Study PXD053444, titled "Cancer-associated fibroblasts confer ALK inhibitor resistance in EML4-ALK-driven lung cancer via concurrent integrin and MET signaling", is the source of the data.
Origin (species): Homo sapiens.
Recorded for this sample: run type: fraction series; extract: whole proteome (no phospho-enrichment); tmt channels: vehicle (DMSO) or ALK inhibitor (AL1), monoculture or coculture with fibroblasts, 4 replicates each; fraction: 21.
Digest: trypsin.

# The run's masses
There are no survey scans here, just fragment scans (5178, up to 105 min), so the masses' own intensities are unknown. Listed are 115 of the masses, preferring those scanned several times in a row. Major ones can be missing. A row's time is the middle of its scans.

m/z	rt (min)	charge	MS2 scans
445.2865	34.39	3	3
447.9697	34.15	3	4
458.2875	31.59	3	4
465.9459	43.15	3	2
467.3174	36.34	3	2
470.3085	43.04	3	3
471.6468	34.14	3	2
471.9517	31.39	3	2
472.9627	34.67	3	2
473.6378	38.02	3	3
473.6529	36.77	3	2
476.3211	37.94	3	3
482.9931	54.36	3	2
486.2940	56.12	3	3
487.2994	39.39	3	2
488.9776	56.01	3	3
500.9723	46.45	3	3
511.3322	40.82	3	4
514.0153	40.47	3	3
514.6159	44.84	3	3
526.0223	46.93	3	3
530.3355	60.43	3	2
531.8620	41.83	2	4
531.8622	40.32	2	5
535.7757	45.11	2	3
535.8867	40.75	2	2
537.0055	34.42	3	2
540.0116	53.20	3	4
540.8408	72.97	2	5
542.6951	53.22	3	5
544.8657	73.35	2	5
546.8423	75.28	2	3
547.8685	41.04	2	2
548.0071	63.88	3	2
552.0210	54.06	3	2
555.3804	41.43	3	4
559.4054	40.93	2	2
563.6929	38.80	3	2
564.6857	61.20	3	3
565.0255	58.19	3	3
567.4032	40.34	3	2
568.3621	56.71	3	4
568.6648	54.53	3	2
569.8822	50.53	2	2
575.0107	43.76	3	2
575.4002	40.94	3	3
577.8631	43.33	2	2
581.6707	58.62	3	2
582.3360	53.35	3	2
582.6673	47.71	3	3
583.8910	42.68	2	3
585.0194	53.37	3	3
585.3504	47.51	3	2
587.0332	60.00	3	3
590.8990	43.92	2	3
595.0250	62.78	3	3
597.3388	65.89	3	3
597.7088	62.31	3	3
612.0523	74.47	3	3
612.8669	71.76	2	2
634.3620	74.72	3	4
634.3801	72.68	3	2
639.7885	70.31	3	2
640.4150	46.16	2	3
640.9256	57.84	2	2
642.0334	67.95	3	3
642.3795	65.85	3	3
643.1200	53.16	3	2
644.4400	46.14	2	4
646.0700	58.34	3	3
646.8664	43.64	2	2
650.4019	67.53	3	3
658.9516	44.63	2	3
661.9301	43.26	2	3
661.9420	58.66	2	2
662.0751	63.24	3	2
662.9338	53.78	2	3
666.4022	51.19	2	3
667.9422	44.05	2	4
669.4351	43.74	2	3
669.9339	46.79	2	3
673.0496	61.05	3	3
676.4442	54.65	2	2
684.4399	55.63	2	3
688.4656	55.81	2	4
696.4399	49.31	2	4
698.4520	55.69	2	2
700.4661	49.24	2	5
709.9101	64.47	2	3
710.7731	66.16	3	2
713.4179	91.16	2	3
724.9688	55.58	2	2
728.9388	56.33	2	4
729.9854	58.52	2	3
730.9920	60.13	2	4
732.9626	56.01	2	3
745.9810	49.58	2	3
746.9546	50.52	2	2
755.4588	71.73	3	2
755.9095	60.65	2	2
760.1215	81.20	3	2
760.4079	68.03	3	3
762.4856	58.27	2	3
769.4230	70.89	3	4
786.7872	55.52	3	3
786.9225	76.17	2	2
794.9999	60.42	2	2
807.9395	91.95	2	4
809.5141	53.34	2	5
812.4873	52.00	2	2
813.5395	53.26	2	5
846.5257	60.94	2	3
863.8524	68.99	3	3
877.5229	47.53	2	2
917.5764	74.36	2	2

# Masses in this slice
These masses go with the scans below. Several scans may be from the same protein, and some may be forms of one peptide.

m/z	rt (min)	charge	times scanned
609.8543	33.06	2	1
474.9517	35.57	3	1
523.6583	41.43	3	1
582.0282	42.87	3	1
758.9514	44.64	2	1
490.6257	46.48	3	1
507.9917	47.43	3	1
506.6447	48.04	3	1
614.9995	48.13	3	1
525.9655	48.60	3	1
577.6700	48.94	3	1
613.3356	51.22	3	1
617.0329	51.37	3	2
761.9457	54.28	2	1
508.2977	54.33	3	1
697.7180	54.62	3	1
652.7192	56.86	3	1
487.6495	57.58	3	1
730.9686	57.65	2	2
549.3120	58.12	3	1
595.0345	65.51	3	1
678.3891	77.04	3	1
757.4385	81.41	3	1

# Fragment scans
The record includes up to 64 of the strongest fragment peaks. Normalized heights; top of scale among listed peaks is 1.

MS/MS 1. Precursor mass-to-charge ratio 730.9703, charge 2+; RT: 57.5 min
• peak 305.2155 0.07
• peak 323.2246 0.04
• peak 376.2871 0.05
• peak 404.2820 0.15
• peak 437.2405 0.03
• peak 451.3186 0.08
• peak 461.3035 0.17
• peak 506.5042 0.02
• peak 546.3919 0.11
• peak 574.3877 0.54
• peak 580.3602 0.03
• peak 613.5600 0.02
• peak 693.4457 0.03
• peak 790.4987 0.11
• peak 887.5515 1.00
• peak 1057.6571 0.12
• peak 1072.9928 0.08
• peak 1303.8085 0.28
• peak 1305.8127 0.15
Peak labels: 305.2155 is whole tag | 376.2871 is a_1+ | 404.2820 is b_1+ | 437.2405 is int PPLE | 451.3186 is y_1+ | 461.3035 is b_2+ | 546.3919 is a_3+ | 574.3877 is b_3+ | 580.3602 is y_2+ | 693.4457 is y_3+ | 790.4987 is y_4+ | 887.5515 is y_5+ | 1057.6571 is y_7+
Sequence: [TMTpro]-VGLPPLEK[TMTpro]
Reliability: 99%
From: Trifunctional enzyme subunit beta, mitochondrial (HADHB, P55084)

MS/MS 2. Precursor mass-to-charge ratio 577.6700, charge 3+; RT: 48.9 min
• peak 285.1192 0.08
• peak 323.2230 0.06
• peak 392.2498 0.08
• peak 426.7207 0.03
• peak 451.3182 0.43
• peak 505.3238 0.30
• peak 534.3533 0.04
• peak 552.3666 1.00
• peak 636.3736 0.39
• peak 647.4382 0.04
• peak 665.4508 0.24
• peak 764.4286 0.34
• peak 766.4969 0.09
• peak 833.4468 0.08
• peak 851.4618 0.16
Peak labels: 392.2498 is b_1+ | 451.3182 is y_1+ | 505.3238 is b_2+ | 534.3533 is y_2-H2O+ | 552.3666 is y_2+ | 636.3736 is b_3+ | 647.4382 is y_3-H2O+ | 665.4508 is y_3+ | 764.4286 is b_4+ | 766.4969 is y_4+ | 833.4468 is b_5-H2O+ | 851.4618 is b_5+
Sequence: [TMTpro]-SIMQSNTLTK[TMTpro]
Reliability: 99%
From: Serine/threonine-protein kinase MRCK beta (CDC42BPB, Q9Y5S2)

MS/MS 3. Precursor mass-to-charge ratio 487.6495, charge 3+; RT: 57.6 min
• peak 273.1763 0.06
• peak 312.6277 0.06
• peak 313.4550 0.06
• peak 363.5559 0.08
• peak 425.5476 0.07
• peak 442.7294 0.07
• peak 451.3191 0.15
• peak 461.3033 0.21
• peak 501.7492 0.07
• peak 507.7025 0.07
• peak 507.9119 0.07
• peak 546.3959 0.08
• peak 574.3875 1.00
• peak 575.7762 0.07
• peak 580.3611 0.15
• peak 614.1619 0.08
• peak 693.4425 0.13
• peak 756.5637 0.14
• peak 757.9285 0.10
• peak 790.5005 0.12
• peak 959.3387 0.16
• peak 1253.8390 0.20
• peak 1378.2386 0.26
Same neutral mass as scan 1, in a different charge state and at about the same time. Shared peaks include that scan's b_2+, b_3+, y_1+, y_2+, y_3+ and y_4+.
Peak labels: 451.3191 is y_1+ | 461.3033 is b_2+ | 546.3959 is a_3+ | 574.3875 is b_3+ | 580.3611 is y_2+ | 693.4425 is y_3+ | 790.5005 is y_4+
Sequence: [TMTpro]-VGLPPLEK[TMTpro]
Reliability: 99%
From: Trifunctional enzyme subunit beta, mitochondrial (HADHB, P55084)

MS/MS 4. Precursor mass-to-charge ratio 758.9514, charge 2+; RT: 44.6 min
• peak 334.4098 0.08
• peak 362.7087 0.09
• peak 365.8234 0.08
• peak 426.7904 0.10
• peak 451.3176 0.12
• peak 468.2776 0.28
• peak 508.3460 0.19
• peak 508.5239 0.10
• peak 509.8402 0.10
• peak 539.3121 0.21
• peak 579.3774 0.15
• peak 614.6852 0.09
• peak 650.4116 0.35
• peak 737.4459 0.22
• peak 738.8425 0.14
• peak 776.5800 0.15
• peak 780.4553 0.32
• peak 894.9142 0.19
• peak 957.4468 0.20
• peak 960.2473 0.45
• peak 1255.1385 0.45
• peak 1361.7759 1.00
Peak labels: 451.3176 is y_1+ | 468.2776 is b_1+ | 508.3460 is y_2+ | 539.3121 is b_2+ | 579.3774 is y_3+ | 650.4116 is y_4+ | 737.4459 is y_5+ | 780.4553 is b_4+
Sequence: [TMTpro]-YALQSAAGK[TMTpro]
Reliability: 99%
From: Sister chromatid cohesion protein PDS5 homolog B (PDS5B, Q9NTI5)

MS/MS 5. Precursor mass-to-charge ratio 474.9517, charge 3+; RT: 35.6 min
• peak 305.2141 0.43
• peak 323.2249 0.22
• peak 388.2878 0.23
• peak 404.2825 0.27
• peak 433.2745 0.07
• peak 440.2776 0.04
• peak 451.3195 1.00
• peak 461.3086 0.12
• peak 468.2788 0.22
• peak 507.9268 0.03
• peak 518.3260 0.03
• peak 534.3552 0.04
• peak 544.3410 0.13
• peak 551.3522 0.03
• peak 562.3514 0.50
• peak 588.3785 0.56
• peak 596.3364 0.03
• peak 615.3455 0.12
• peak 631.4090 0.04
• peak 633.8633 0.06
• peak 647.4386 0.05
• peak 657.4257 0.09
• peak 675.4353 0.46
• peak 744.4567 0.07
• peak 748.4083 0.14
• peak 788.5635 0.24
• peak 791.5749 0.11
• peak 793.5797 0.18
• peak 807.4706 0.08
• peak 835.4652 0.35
Peak labels: 305.2141 is whole tag | 404.2825 is b_1+ | 451.3195 is y_1+ | 461.3086 is b_2+ | 534.3552 is a_3+ | 544.3410 is b_3-H2O+ | 562.3514 is b_3+ | 588.3785 is y_2+ | 647.4386 is a_4+ | 657.4257 is b_4-H2O+ | 675.4353 is b_4+ | 748.4083 is y_3+ | 807.4706 is a_5+ | 835.4652 is b_5+
Sequence: [TMTpro]-VGTLC[Carbamidomethyl]HK[TMTpro]
Reliability: 99%
From: Isoform 5 of Oxidation resistance protein 1 (OXR1, Q8N573-5) (or a close relative)

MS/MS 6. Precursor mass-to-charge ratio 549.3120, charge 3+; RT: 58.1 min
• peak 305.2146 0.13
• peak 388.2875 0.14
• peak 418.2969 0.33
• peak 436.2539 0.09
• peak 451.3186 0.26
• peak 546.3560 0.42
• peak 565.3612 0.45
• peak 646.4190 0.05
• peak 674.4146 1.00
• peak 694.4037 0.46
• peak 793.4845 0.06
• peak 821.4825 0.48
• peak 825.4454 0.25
Peak labels: 305.2146 is whole tag | 418.2969 is b_1+ | 451.3186 is y_1+ | 546.3560 is b_2+ | 565.3612 is y_2+ | 646.4190 is a_3+ | 674.4146 is b_3+ | 694.4037 is y_3+ | 793.4845 is a_4+ | 821.4825 is b_4+ | 825.4454 is y_4+
Sequence: [TMTpro]-LQQFMENK[TMTpro]
Reliability: 99%
From: Microtubule-actin cross-linking factor 1, isoforms 1/2/3/4/5 (MACF1, Q9UPN3)

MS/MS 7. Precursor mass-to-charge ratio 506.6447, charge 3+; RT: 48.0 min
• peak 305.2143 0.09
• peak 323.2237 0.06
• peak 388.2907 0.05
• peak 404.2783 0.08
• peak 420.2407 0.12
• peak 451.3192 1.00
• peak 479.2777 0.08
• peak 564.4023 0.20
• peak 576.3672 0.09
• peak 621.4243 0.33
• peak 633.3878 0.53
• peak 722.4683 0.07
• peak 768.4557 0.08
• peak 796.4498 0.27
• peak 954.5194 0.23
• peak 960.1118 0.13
Peak labels: 305.2143 is whole tag | 404.2783 is b_1+ | 451.3192 is y_1+ | 564.4023 is y_2+ | 576.3672 is b_3+ | 621.4243 is y_3+ | 633.3878 is b_4+ | 722.4683 is y_4+ | 768.4557 is a_5+ | 796.4498 is b_5+ | 954.5194 is b_7+
Sequence: [TMTpro]-VTAGYTGIK[TMTpro]
Reliability: 99%
From: Microtubule-actin cross-linking factor 1, isoforms 1/2/3/4/5 (MACF1, Q9UPN3)

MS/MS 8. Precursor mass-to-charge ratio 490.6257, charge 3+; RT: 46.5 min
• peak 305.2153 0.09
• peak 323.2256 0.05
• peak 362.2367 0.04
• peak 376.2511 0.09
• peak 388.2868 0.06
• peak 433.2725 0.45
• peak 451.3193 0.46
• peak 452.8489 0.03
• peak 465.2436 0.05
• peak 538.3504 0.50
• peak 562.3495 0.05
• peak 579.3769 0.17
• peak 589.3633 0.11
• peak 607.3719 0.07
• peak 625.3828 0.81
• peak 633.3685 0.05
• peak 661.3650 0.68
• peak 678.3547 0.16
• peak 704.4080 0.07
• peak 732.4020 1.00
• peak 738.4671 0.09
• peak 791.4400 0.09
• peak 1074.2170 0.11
Peak labels: 305.2153 is whole tag | 376.2511 is b_1+ | 433.2725 is b_2+ | 451.3193 is y_1+ | 538.3504 is y_2+ | 607.3719 is y_3-H2O+ | 625.3828 is y_3+ | 633.3685 is a_4+ | 661.3650 is b_4+ | 704.4080 is a_5+ | 732.4020 is b_5+ | 738.4671 is y_4+
Sequence: [TMTpro]-AGPMALSSK[TMTpro]
Reliability: 99%
From: Microtubule-associated protein 1A (MAP1A, P78559)

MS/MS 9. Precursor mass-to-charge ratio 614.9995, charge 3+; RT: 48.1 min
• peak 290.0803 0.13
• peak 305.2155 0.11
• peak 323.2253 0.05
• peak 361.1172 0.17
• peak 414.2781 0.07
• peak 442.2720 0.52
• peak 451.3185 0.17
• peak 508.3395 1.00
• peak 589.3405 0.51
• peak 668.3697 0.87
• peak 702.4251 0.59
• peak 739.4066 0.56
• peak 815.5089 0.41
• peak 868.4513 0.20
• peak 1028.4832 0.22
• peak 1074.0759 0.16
Peak labels: 290.0803 is int C[Carbamidomethyl]E | 305.2155 is whole tag | 361.1172 is int C[Carbamidomethyl]EA | 414.2781 is a_1+ | 442.2720 is b_1+ | 451.3185 is y_1+ | 508.3395 is y_2+ | 589.3405 is b_2+ | 668.3697 is y_3+ | 702.4251 is b_3+ | 739.4066 is y_4+ | 815.5089 is b_4+ | 868.4513 is y_5+ | 1028.4832 is y_6+
Sequence: [TMTpro]-HFLLC[Carbamidomethyl]EAC[Carbamidomethyl]GK[TMTpro]
Reliability: 99%
From: Protein sprouty homolog 4 (SPRY4, Q9C004)

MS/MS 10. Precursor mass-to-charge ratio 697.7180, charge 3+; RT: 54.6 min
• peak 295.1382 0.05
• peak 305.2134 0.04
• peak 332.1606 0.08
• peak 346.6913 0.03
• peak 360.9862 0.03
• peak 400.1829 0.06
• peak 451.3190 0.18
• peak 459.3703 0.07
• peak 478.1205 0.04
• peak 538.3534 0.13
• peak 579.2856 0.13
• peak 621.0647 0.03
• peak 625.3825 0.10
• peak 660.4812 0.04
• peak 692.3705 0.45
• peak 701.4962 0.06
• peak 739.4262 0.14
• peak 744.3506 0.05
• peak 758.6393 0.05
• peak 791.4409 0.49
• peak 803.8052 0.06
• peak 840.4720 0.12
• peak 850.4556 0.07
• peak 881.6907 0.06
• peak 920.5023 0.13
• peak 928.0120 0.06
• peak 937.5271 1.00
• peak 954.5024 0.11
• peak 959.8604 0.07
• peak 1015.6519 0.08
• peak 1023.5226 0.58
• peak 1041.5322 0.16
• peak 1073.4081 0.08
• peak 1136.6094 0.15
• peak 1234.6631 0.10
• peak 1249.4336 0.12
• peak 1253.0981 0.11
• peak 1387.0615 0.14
Peak labels: 305.2134 is whole tag | 400.1829 is int PTNS | 451.3190 is y_1+ | 538.3534 is y_2+ | 579.2856 is b_2+ | 625.3825 is y_3+ | 692.3705 is b_3+ | 739.4262 is y_4+ | 791.4409 is b_4+ | 840.4720 is y_5+ | 920.5023 is y_6-NH3+ | 937.5271 is y_6+ | 954.5024 is b_5+ | 1023.5226 is b_6-H2O+ | 1041.5322 is b_6+ | 1136.6094 is b_7-H2O+
Sequence: [TMTpro]-NC[Carbamidomethyl]LVYSIPTNSSK[TMTpro]
Reliability: 99%
From: Centromere/kinetochore protein zw10 homolog (ZW10, O43264)

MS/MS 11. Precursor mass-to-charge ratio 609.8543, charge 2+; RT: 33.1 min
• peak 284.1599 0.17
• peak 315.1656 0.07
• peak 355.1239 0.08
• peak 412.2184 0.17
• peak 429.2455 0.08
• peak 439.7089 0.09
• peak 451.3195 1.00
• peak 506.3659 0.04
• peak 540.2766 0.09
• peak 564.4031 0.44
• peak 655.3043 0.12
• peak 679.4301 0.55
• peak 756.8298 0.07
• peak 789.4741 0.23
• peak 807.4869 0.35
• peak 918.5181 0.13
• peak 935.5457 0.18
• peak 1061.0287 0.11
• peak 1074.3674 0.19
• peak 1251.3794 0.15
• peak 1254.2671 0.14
Peak labels: 315.1656 is b_3+ | 412.2184 is b_4+ | 451.3195 is y_1+ | 540.2766 is b_5+ | 564.4031 is y_2+ | 655.3043 is b_6+ | 679.4301 is y_3+ | 789.4741 is y_4-H2O+ | 807.4869 is y_4+
Sequence: SLNPQDIK[TMTpro]
Reliability: 99%
From: EH domain-binding protein 1 (EHBP1, Q8NDI1)

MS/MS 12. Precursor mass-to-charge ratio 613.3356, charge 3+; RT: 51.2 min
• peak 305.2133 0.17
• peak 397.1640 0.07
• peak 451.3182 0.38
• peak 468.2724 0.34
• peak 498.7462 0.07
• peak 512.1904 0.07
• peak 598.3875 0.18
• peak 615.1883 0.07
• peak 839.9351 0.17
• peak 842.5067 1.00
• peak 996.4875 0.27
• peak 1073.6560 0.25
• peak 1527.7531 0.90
Peak labels: 305.2133 is whole tag | 451.3182 is y_1+ | 468.2724 is b_1+ | 498.7462 is b_5++ | 598.3875 is y_2+ | 842.5067 is y_4+ | 996.4875 is b_5+
Sequence: [TMTpro]-YPC[Carbamidomethyl]RDPFFK[TMTpro]
Reliability: 99%
From: Presequence protease, mitochondrial (PITRM1, Q5JRX3)

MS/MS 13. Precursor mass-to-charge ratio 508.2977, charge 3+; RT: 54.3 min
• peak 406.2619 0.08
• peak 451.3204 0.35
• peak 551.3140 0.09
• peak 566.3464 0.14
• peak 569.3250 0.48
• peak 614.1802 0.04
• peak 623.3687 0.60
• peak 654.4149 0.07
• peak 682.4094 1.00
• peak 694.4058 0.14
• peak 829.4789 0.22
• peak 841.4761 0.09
Peak labels: 406.2619 is b_1+ | 451.3204 is y_1+ | 551.3140 is b_2-H2O+ | 566.3464 is y_2+ | 569.3250 is b_2+ | 623.3687 is y_3+ | 654.4149 is a_3+ | 682.4094 is b_3+ | 694.4058 is y_4+ | 829.4789 is b_4+ | 841.4761 is y_5+
Sequence: [TMTpro]-TYIFAGDK[TMTpro]
Reliability: 99%
From: 72 kDa type IV collagenase (MMP2, P08253)

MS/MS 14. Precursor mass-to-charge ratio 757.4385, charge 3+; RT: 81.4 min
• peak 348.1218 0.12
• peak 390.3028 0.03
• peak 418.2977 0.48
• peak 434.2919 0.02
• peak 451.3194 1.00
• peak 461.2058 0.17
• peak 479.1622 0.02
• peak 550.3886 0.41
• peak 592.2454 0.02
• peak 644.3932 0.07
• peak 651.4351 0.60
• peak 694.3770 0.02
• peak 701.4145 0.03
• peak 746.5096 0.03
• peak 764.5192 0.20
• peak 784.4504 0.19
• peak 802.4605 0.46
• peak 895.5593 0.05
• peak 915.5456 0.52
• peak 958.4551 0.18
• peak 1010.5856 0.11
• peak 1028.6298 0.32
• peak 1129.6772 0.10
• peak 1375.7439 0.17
Peak labels: 348.1218 is int TMD | 390.3028 is a_1+ | 418.2977 is b_1+ | 434.2919 is y_1-NH3+ | 451.3194 is y_1+ | 461.2058 is int LTMD | 479.1622 is int TMDM | 550.3886 is y_2+ | 644.3932 is b_3+ | 651.4351 is y_3+ | 701.4145 is b_4+ | 746.5096 is y_4-H2O+ | 764.5192 is y_4+ | 784.4504 is b_5-H2O+ | 802.4605 is b_5+ | 895.5593 is y_5+ | 915.5456 is b_6+ | 1010.5856 is y_6+ | 1028.6298 is b_7+ | 1129.6772 is b_8+ | 1375.7439 is b_10+
Sequence: [TMTpro]-IPEGTILTMDMLTVK[TMTpro]
Reliability: 99%
From: N-acetylneuraminate-9-phosphate synthase (NANS, Q9NR45)

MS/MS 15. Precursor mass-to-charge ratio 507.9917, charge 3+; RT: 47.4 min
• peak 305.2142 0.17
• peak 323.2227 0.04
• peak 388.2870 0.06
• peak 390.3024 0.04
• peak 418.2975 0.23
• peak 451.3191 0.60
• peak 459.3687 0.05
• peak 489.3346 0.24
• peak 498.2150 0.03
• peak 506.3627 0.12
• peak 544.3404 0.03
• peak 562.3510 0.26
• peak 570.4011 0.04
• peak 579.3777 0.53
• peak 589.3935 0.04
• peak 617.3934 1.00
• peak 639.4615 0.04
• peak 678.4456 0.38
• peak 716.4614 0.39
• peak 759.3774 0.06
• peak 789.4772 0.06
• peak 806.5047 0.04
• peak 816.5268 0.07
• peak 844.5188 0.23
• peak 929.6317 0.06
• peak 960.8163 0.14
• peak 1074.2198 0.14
Peak labels: 305.2142 is whole tag | 390.3024 is a_1+ | 418.2975 is b_1+ | 451.3191 is y_1+ | 489.3346 is b_2+ | 562.3510 is y_2-NH3+ | 579.3777 is y_2+ | 589.3935 is a_3+ | 617.3934 is b_3+ | 678.4456 is y_3+ | 716.4614 is b_4+ | 789.4772 is y_4-NH3+ | 806.5047 is y_4+ | 816.5268 is a_5+ | 844.5188 is b_5+
Sequence: [TMTpro]-LAQVQVQK[TMTpro]
Reliability: 99%
From: Exosome complex component 10 (EXOSC10, Q01780)

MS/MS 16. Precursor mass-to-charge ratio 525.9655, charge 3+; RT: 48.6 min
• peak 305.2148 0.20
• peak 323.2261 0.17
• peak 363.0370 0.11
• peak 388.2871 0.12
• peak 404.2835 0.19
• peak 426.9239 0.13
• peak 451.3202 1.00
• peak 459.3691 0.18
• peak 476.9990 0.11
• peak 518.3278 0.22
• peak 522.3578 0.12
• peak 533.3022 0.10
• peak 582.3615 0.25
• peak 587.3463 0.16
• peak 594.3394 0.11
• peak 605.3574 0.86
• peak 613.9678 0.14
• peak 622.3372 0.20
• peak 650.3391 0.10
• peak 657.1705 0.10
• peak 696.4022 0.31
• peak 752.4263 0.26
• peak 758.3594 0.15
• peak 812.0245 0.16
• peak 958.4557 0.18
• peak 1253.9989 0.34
Peak labels: 305.2148 is whole tag | 404.2835 is b_1+ | 451.3202 is y_1+ | 518.3278 is b_2+ | 582.3615 is y_2+ | 587.3463 is b_3-H2O+ | 605.3574 is b_3+ | 696.4022 is y_3+ | 752.4263 is b_4+
Sequence: [TMTpro]-VNSFQNMK[TMTpro]
Reliability: 99%
From: YLP motif-containing protein 1 (YLPM1, P49750)

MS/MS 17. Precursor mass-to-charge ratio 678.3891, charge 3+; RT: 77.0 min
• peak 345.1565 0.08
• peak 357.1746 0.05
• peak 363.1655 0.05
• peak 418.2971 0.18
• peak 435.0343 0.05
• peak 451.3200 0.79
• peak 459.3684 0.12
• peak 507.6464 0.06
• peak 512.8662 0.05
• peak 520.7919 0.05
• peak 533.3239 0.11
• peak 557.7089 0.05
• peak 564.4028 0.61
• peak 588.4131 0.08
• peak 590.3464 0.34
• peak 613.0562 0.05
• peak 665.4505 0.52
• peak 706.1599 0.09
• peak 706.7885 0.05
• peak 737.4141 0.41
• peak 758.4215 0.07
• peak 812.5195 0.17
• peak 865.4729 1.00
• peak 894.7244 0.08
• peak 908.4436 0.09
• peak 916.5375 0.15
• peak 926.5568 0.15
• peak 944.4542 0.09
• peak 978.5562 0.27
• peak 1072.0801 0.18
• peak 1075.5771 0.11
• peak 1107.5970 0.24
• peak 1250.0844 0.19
Peak labels: 345.1565 is int NFT-H2O | 357.1746 is int LEN | 363.1655 is int NFT | 418.2971 is b_1+ | 451.3200 is y_1+ | 533.3239 is b_2+ | 564.4028 is y_2+ | 590.3464 is b_3+ | 665.4505 is y_3+ | 737.4141 is b_4+ | 812.5195 is y_4+ | 865.4729 is b_5+ | 926.5568 is y_5+ | 978.5562 is b_6+ | 1107.5970 is b_7+
Sequence: [TMTpro]-LN[Deamidated]GFQLENFTLK[TMTpro]
Reliability: 99%
From: Insulin-like growth factor 2 mRNA-binding protein 3 (IGF2BP3, O00425)

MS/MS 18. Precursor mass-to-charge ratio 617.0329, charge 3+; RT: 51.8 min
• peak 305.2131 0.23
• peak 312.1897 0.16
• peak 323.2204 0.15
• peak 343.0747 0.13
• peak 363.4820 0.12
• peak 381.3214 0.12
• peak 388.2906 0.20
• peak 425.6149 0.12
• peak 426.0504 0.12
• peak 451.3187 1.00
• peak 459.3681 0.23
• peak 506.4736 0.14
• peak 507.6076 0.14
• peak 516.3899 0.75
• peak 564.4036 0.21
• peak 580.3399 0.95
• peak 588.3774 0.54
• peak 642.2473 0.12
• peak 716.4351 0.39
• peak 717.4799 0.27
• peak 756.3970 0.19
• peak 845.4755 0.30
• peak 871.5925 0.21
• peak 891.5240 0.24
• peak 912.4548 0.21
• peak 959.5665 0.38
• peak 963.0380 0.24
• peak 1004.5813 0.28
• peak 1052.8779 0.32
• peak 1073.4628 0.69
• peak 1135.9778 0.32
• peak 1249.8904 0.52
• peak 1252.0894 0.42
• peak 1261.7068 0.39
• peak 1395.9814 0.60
Peak labels: 305.2131 is whole tag | 312.1897 is int PLT | 451.3187 is y_1+ | 580.3399 is b_2+ | 588.3774 is y_2+ | 716.4351 is y_3+ | 845.4755 is y_4+ | 891.5240 is b_5+ | 1261.7068 is b_8+
Sequence: [TMTpro]-FQPLTLEQHK[TMTpro]
Reliability: 95%
From: Transmembrane protein 59-like (TMEM59L, Q9UK28)

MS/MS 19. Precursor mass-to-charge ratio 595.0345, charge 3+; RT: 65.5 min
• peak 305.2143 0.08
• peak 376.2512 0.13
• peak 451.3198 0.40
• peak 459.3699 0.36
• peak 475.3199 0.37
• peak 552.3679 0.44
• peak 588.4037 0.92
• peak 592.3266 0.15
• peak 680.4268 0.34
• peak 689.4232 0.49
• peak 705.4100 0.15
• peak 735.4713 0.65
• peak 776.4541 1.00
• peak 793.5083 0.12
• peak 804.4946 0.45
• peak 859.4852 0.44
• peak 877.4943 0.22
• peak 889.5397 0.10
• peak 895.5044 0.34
Peak labels: 305.2143 is whole tag | 376.2512 is b_1+ | 451.3198 is y_1+ | 552.3679 is y_2+ | 592.3266 is b_3+ | 680.4268 is y_3+ | 705.4100 is b_4+ | 776.4541 is b_5+ | 793.5083 is y_4+ | 859.4852 is b_6-H2O+ | 877.4943 is b_6+
Sequence: [TMTpro]-ASELATLIQTK[TMTpro]
Reliability: 99%
From: Supervillin (SVIL, O95425)

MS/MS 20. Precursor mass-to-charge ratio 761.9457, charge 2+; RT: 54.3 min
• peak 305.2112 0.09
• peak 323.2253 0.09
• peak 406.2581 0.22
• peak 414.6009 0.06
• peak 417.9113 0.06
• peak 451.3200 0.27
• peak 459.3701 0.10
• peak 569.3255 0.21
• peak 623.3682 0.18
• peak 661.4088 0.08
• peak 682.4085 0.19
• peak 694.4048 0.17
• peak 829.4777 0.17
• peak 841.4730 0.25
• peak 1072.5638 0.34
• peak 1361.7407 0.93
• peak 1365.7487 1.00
The same neutral mass as scan 13, at another charge and at about the same time. Recurring here: that scan's b_1+, b_2+, b_3+, b_4+, y_1+, y_3+, y_4+ and y_5+.
Peak labels: 406.2581 is b_1+ | 451.3200 is y_1+ | 569.3255 is b_2+ | 623.3682 is y_3+ | 682.4085 is b_3+ | 694.4048 is y_4+ | 829.4777 is b_4+ | 841.4730 is y_5+ | 1072.5638 is b_7+
Sequence: [TMTpro]-TYIFAGDK[TMTpro]
Reliability: 90%
From: 72 kDa type IV collagenase (MMP2, P08253)

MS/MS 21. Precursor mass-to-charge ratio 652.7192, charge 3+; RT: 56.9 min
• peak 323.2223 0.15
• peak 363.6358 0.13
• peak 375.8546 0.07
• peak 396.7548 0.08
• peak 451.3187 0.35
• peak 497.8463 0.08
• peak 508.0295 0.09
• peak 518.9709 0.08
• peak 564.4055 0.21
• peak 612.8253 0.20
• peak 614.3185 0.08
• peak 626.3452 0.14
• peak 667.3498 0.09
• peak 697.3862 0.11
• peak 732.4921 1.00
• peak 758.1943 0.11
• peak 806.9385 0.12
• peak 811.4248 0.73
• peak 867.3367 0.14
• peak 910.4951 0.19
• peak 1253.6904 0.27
Peak labels: 451.3187 is y_1+ | 564.4055 is y_2+ | 626.3452 is b_3+ | 697.3862 is b_4+ | 732.4921 is y_4+ | 811.4248 is b_5+ | 910.4951 is b_6+
Sequence: [TMTpro]-SSFANVAAATPAIK[TMTpro]
Reliability: 99%
From: Death-inducer obliterator 1 (DIDO1, Q9BTC0)

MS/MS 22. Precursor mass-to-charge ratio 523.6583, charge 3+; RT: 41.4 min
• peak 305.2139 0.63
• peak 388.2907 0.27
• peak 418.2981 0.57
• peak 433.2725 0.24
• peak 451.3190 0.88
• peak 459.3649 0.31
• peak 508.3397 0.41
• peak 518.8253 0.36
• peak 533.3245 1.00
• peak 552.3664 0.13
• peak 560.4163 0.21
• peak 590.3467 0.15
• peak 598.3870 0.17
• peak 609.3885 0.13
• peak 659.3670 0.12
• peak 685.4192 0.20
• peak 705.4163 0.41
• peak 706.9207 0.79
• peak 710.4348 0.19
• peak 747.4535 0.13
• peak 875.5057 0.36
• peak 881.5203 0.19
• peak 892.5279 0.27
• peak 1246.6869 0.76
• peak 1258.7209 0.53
Peak labels: 305.2139 is whole tag | 418.2981 is b_1+ | 451.3190 is y_1+ | 518.8253 is y_7++ | 533.3245 is b_2+ | 552.3664 is y_2+ | 590.3467 is b_3+ | 609.3885 is y_3+ | 685.4192 is b_4-H2O+ | 710.4348 is y_4+
Sequence: [TMTpro]-LDGLRTGTK[TMTpro]
Reliability: 98%
From: YLP motif-containing protein 1 (YLPM1, P49750)

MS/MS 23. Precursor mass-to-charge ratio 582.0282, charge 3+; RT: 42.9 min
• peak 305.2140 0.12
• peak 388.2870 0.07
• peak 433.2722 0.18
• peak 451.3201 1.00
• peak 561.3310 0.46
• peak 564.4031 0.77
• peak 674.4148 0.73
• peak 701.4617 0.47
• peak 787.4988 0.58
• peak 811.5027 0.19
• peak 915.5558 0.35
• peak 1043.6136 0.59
Peak labels: 305.2140 is whole tag | 433.2722 is b_1+ | 451.3201 is y_1+ | 561.3310 is b_2+ | 564.4031 is y_2+ | 674.4148 is b_3+ | 701.4617 is y_3+ | 787.4988 is b_4+ | 915.5558 is b_5+ | 1043.6136 is b_6+
Sequence: [TMTpro]-QQLLQQHIK[TMTpro]
Reliability: 99%
From: Selenocysteine insertion sequence-binding protein 2-like (SECISBP2L, Q93073)

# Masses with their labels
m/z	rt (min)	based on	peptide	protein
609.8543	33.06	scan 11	SLNPQDIK[TMTpro]	EHBP1
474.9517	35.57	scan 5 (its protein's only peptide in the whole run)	[TMTpro]-VGTLC[Carbamidomethyl]HK[TMTpro]	OXR1 (or a close relative) (rests on one peptide)
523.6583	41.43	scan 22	[TMTpro]-LDGLRTGTK[TMTpro]	YLPM1
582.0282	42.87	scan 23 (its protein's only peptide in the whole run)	[TMTpro]-QQLLQQHIK[TMTpro]	SECISBP2L (rests on one peptide)
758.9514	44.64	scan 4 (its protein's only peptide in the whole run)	[TMTpro]-YALQSAAGK[TMTpro]	PDS5B (rests on one peptide)
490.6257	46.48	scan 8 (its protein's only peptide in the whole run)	[TMTpro]-AGPMALSSK[TMTpro]	MAP1A (rests on one peptide)
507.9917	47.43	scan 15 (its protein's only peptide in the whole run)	[TMTpro]-LAQVQVQK[TMTpro]	EXOSC10 (rests on one peptide)
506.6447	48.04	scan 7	[TMTpro]-VTAGYTGIK[TMTpro]	MACF1
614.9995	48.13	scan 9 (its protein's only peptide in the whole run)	[TMTpro]-HFLLC[Carbamidomethyl]EAC[Carbamidomethyl]GK[TMTpro]	SPRY4 (rests on one peptide)
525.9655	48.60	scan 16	[TMTpro]-VNSFQNMK[TMTpro]	YLPM1
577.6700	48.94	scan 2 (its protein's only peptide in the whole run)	[TMTpro]-SIMQSNTLTK[TMTpro]	CDC42BPB (rests on one peptide)
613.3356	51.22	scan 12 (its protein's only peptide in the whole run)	[TMTpro]-YPC[Carbamidomethyl]RDPFFK[TMTpro]	PITRM1 (rests on one peptide)
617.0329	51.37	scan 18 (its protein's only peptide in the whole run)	[TMTpro]-FQPLTLEQHK[TMTpro]	TMEM59L (rests on one peptide)
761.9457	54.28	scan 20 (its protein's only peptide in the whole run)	[TMTpro]-TYIFAGDK[TMTpro]	MMP2 (rests on one peptide)
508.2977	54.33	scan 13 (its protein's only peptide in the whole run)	[TMTpro]-TYIFAGDK[TMTpro]	MMP2 (rests on one peptide)
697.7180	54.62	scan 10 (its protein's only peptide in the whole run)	[TMTpro]-NC[Carbamidomethyl]LVYSIPTNSSK[TMTpro]	ZW10 (rests on one peptide)
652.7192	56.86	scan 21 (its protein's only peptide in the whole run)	[TMTpro]-SSFANVAAATPAIK[TMTpro]	DIDO1 (rests on one peptide)
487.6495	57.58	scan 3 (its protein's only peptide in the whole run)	[TMTpro]-VGLPPLEK[TMTpro]	HADHB (rests on one peptide)
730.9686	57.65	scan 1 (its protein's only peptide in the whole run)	[TMTpro]-VGLPPLEK[TMTpro]	HADHB (rests on one peptide)
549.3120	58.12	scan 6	[TMTpro]-LQQFMENK[TMTpro]	MACF1
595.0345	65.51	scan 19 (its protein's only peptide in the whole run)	[TMTpro]-ASELATLIQTK[TMTpro]	SVIL (rests on one peptide)
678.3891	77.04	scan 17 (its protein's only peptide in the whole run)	[TMTpro]-LN[Deamidated]GFQLENFTLK[TMTpro]	IGF2BP3 (rests on one peptide)
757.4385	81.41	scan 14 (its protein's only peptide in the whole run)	[TMTpro]-IPEGTILTMDMLTVK[TMTpro]	NANS (rests on one peptide)

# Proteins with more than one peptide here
- Scans 6 and 7: 2 peptides of Microtubule-actin cross-linking factor 1, isoforms 1/2/3/4/5 (MACF1, Q9UPN3). These scans cover residues 207-215 and 4233-4240 of its 7388 residues.
- Scans 16 and 22: 2 peptides of YLP motif-containing protein 1 (YLPM1, P49750). These scans cover residues 500-507 and 2057-2065 of its 2146 residues.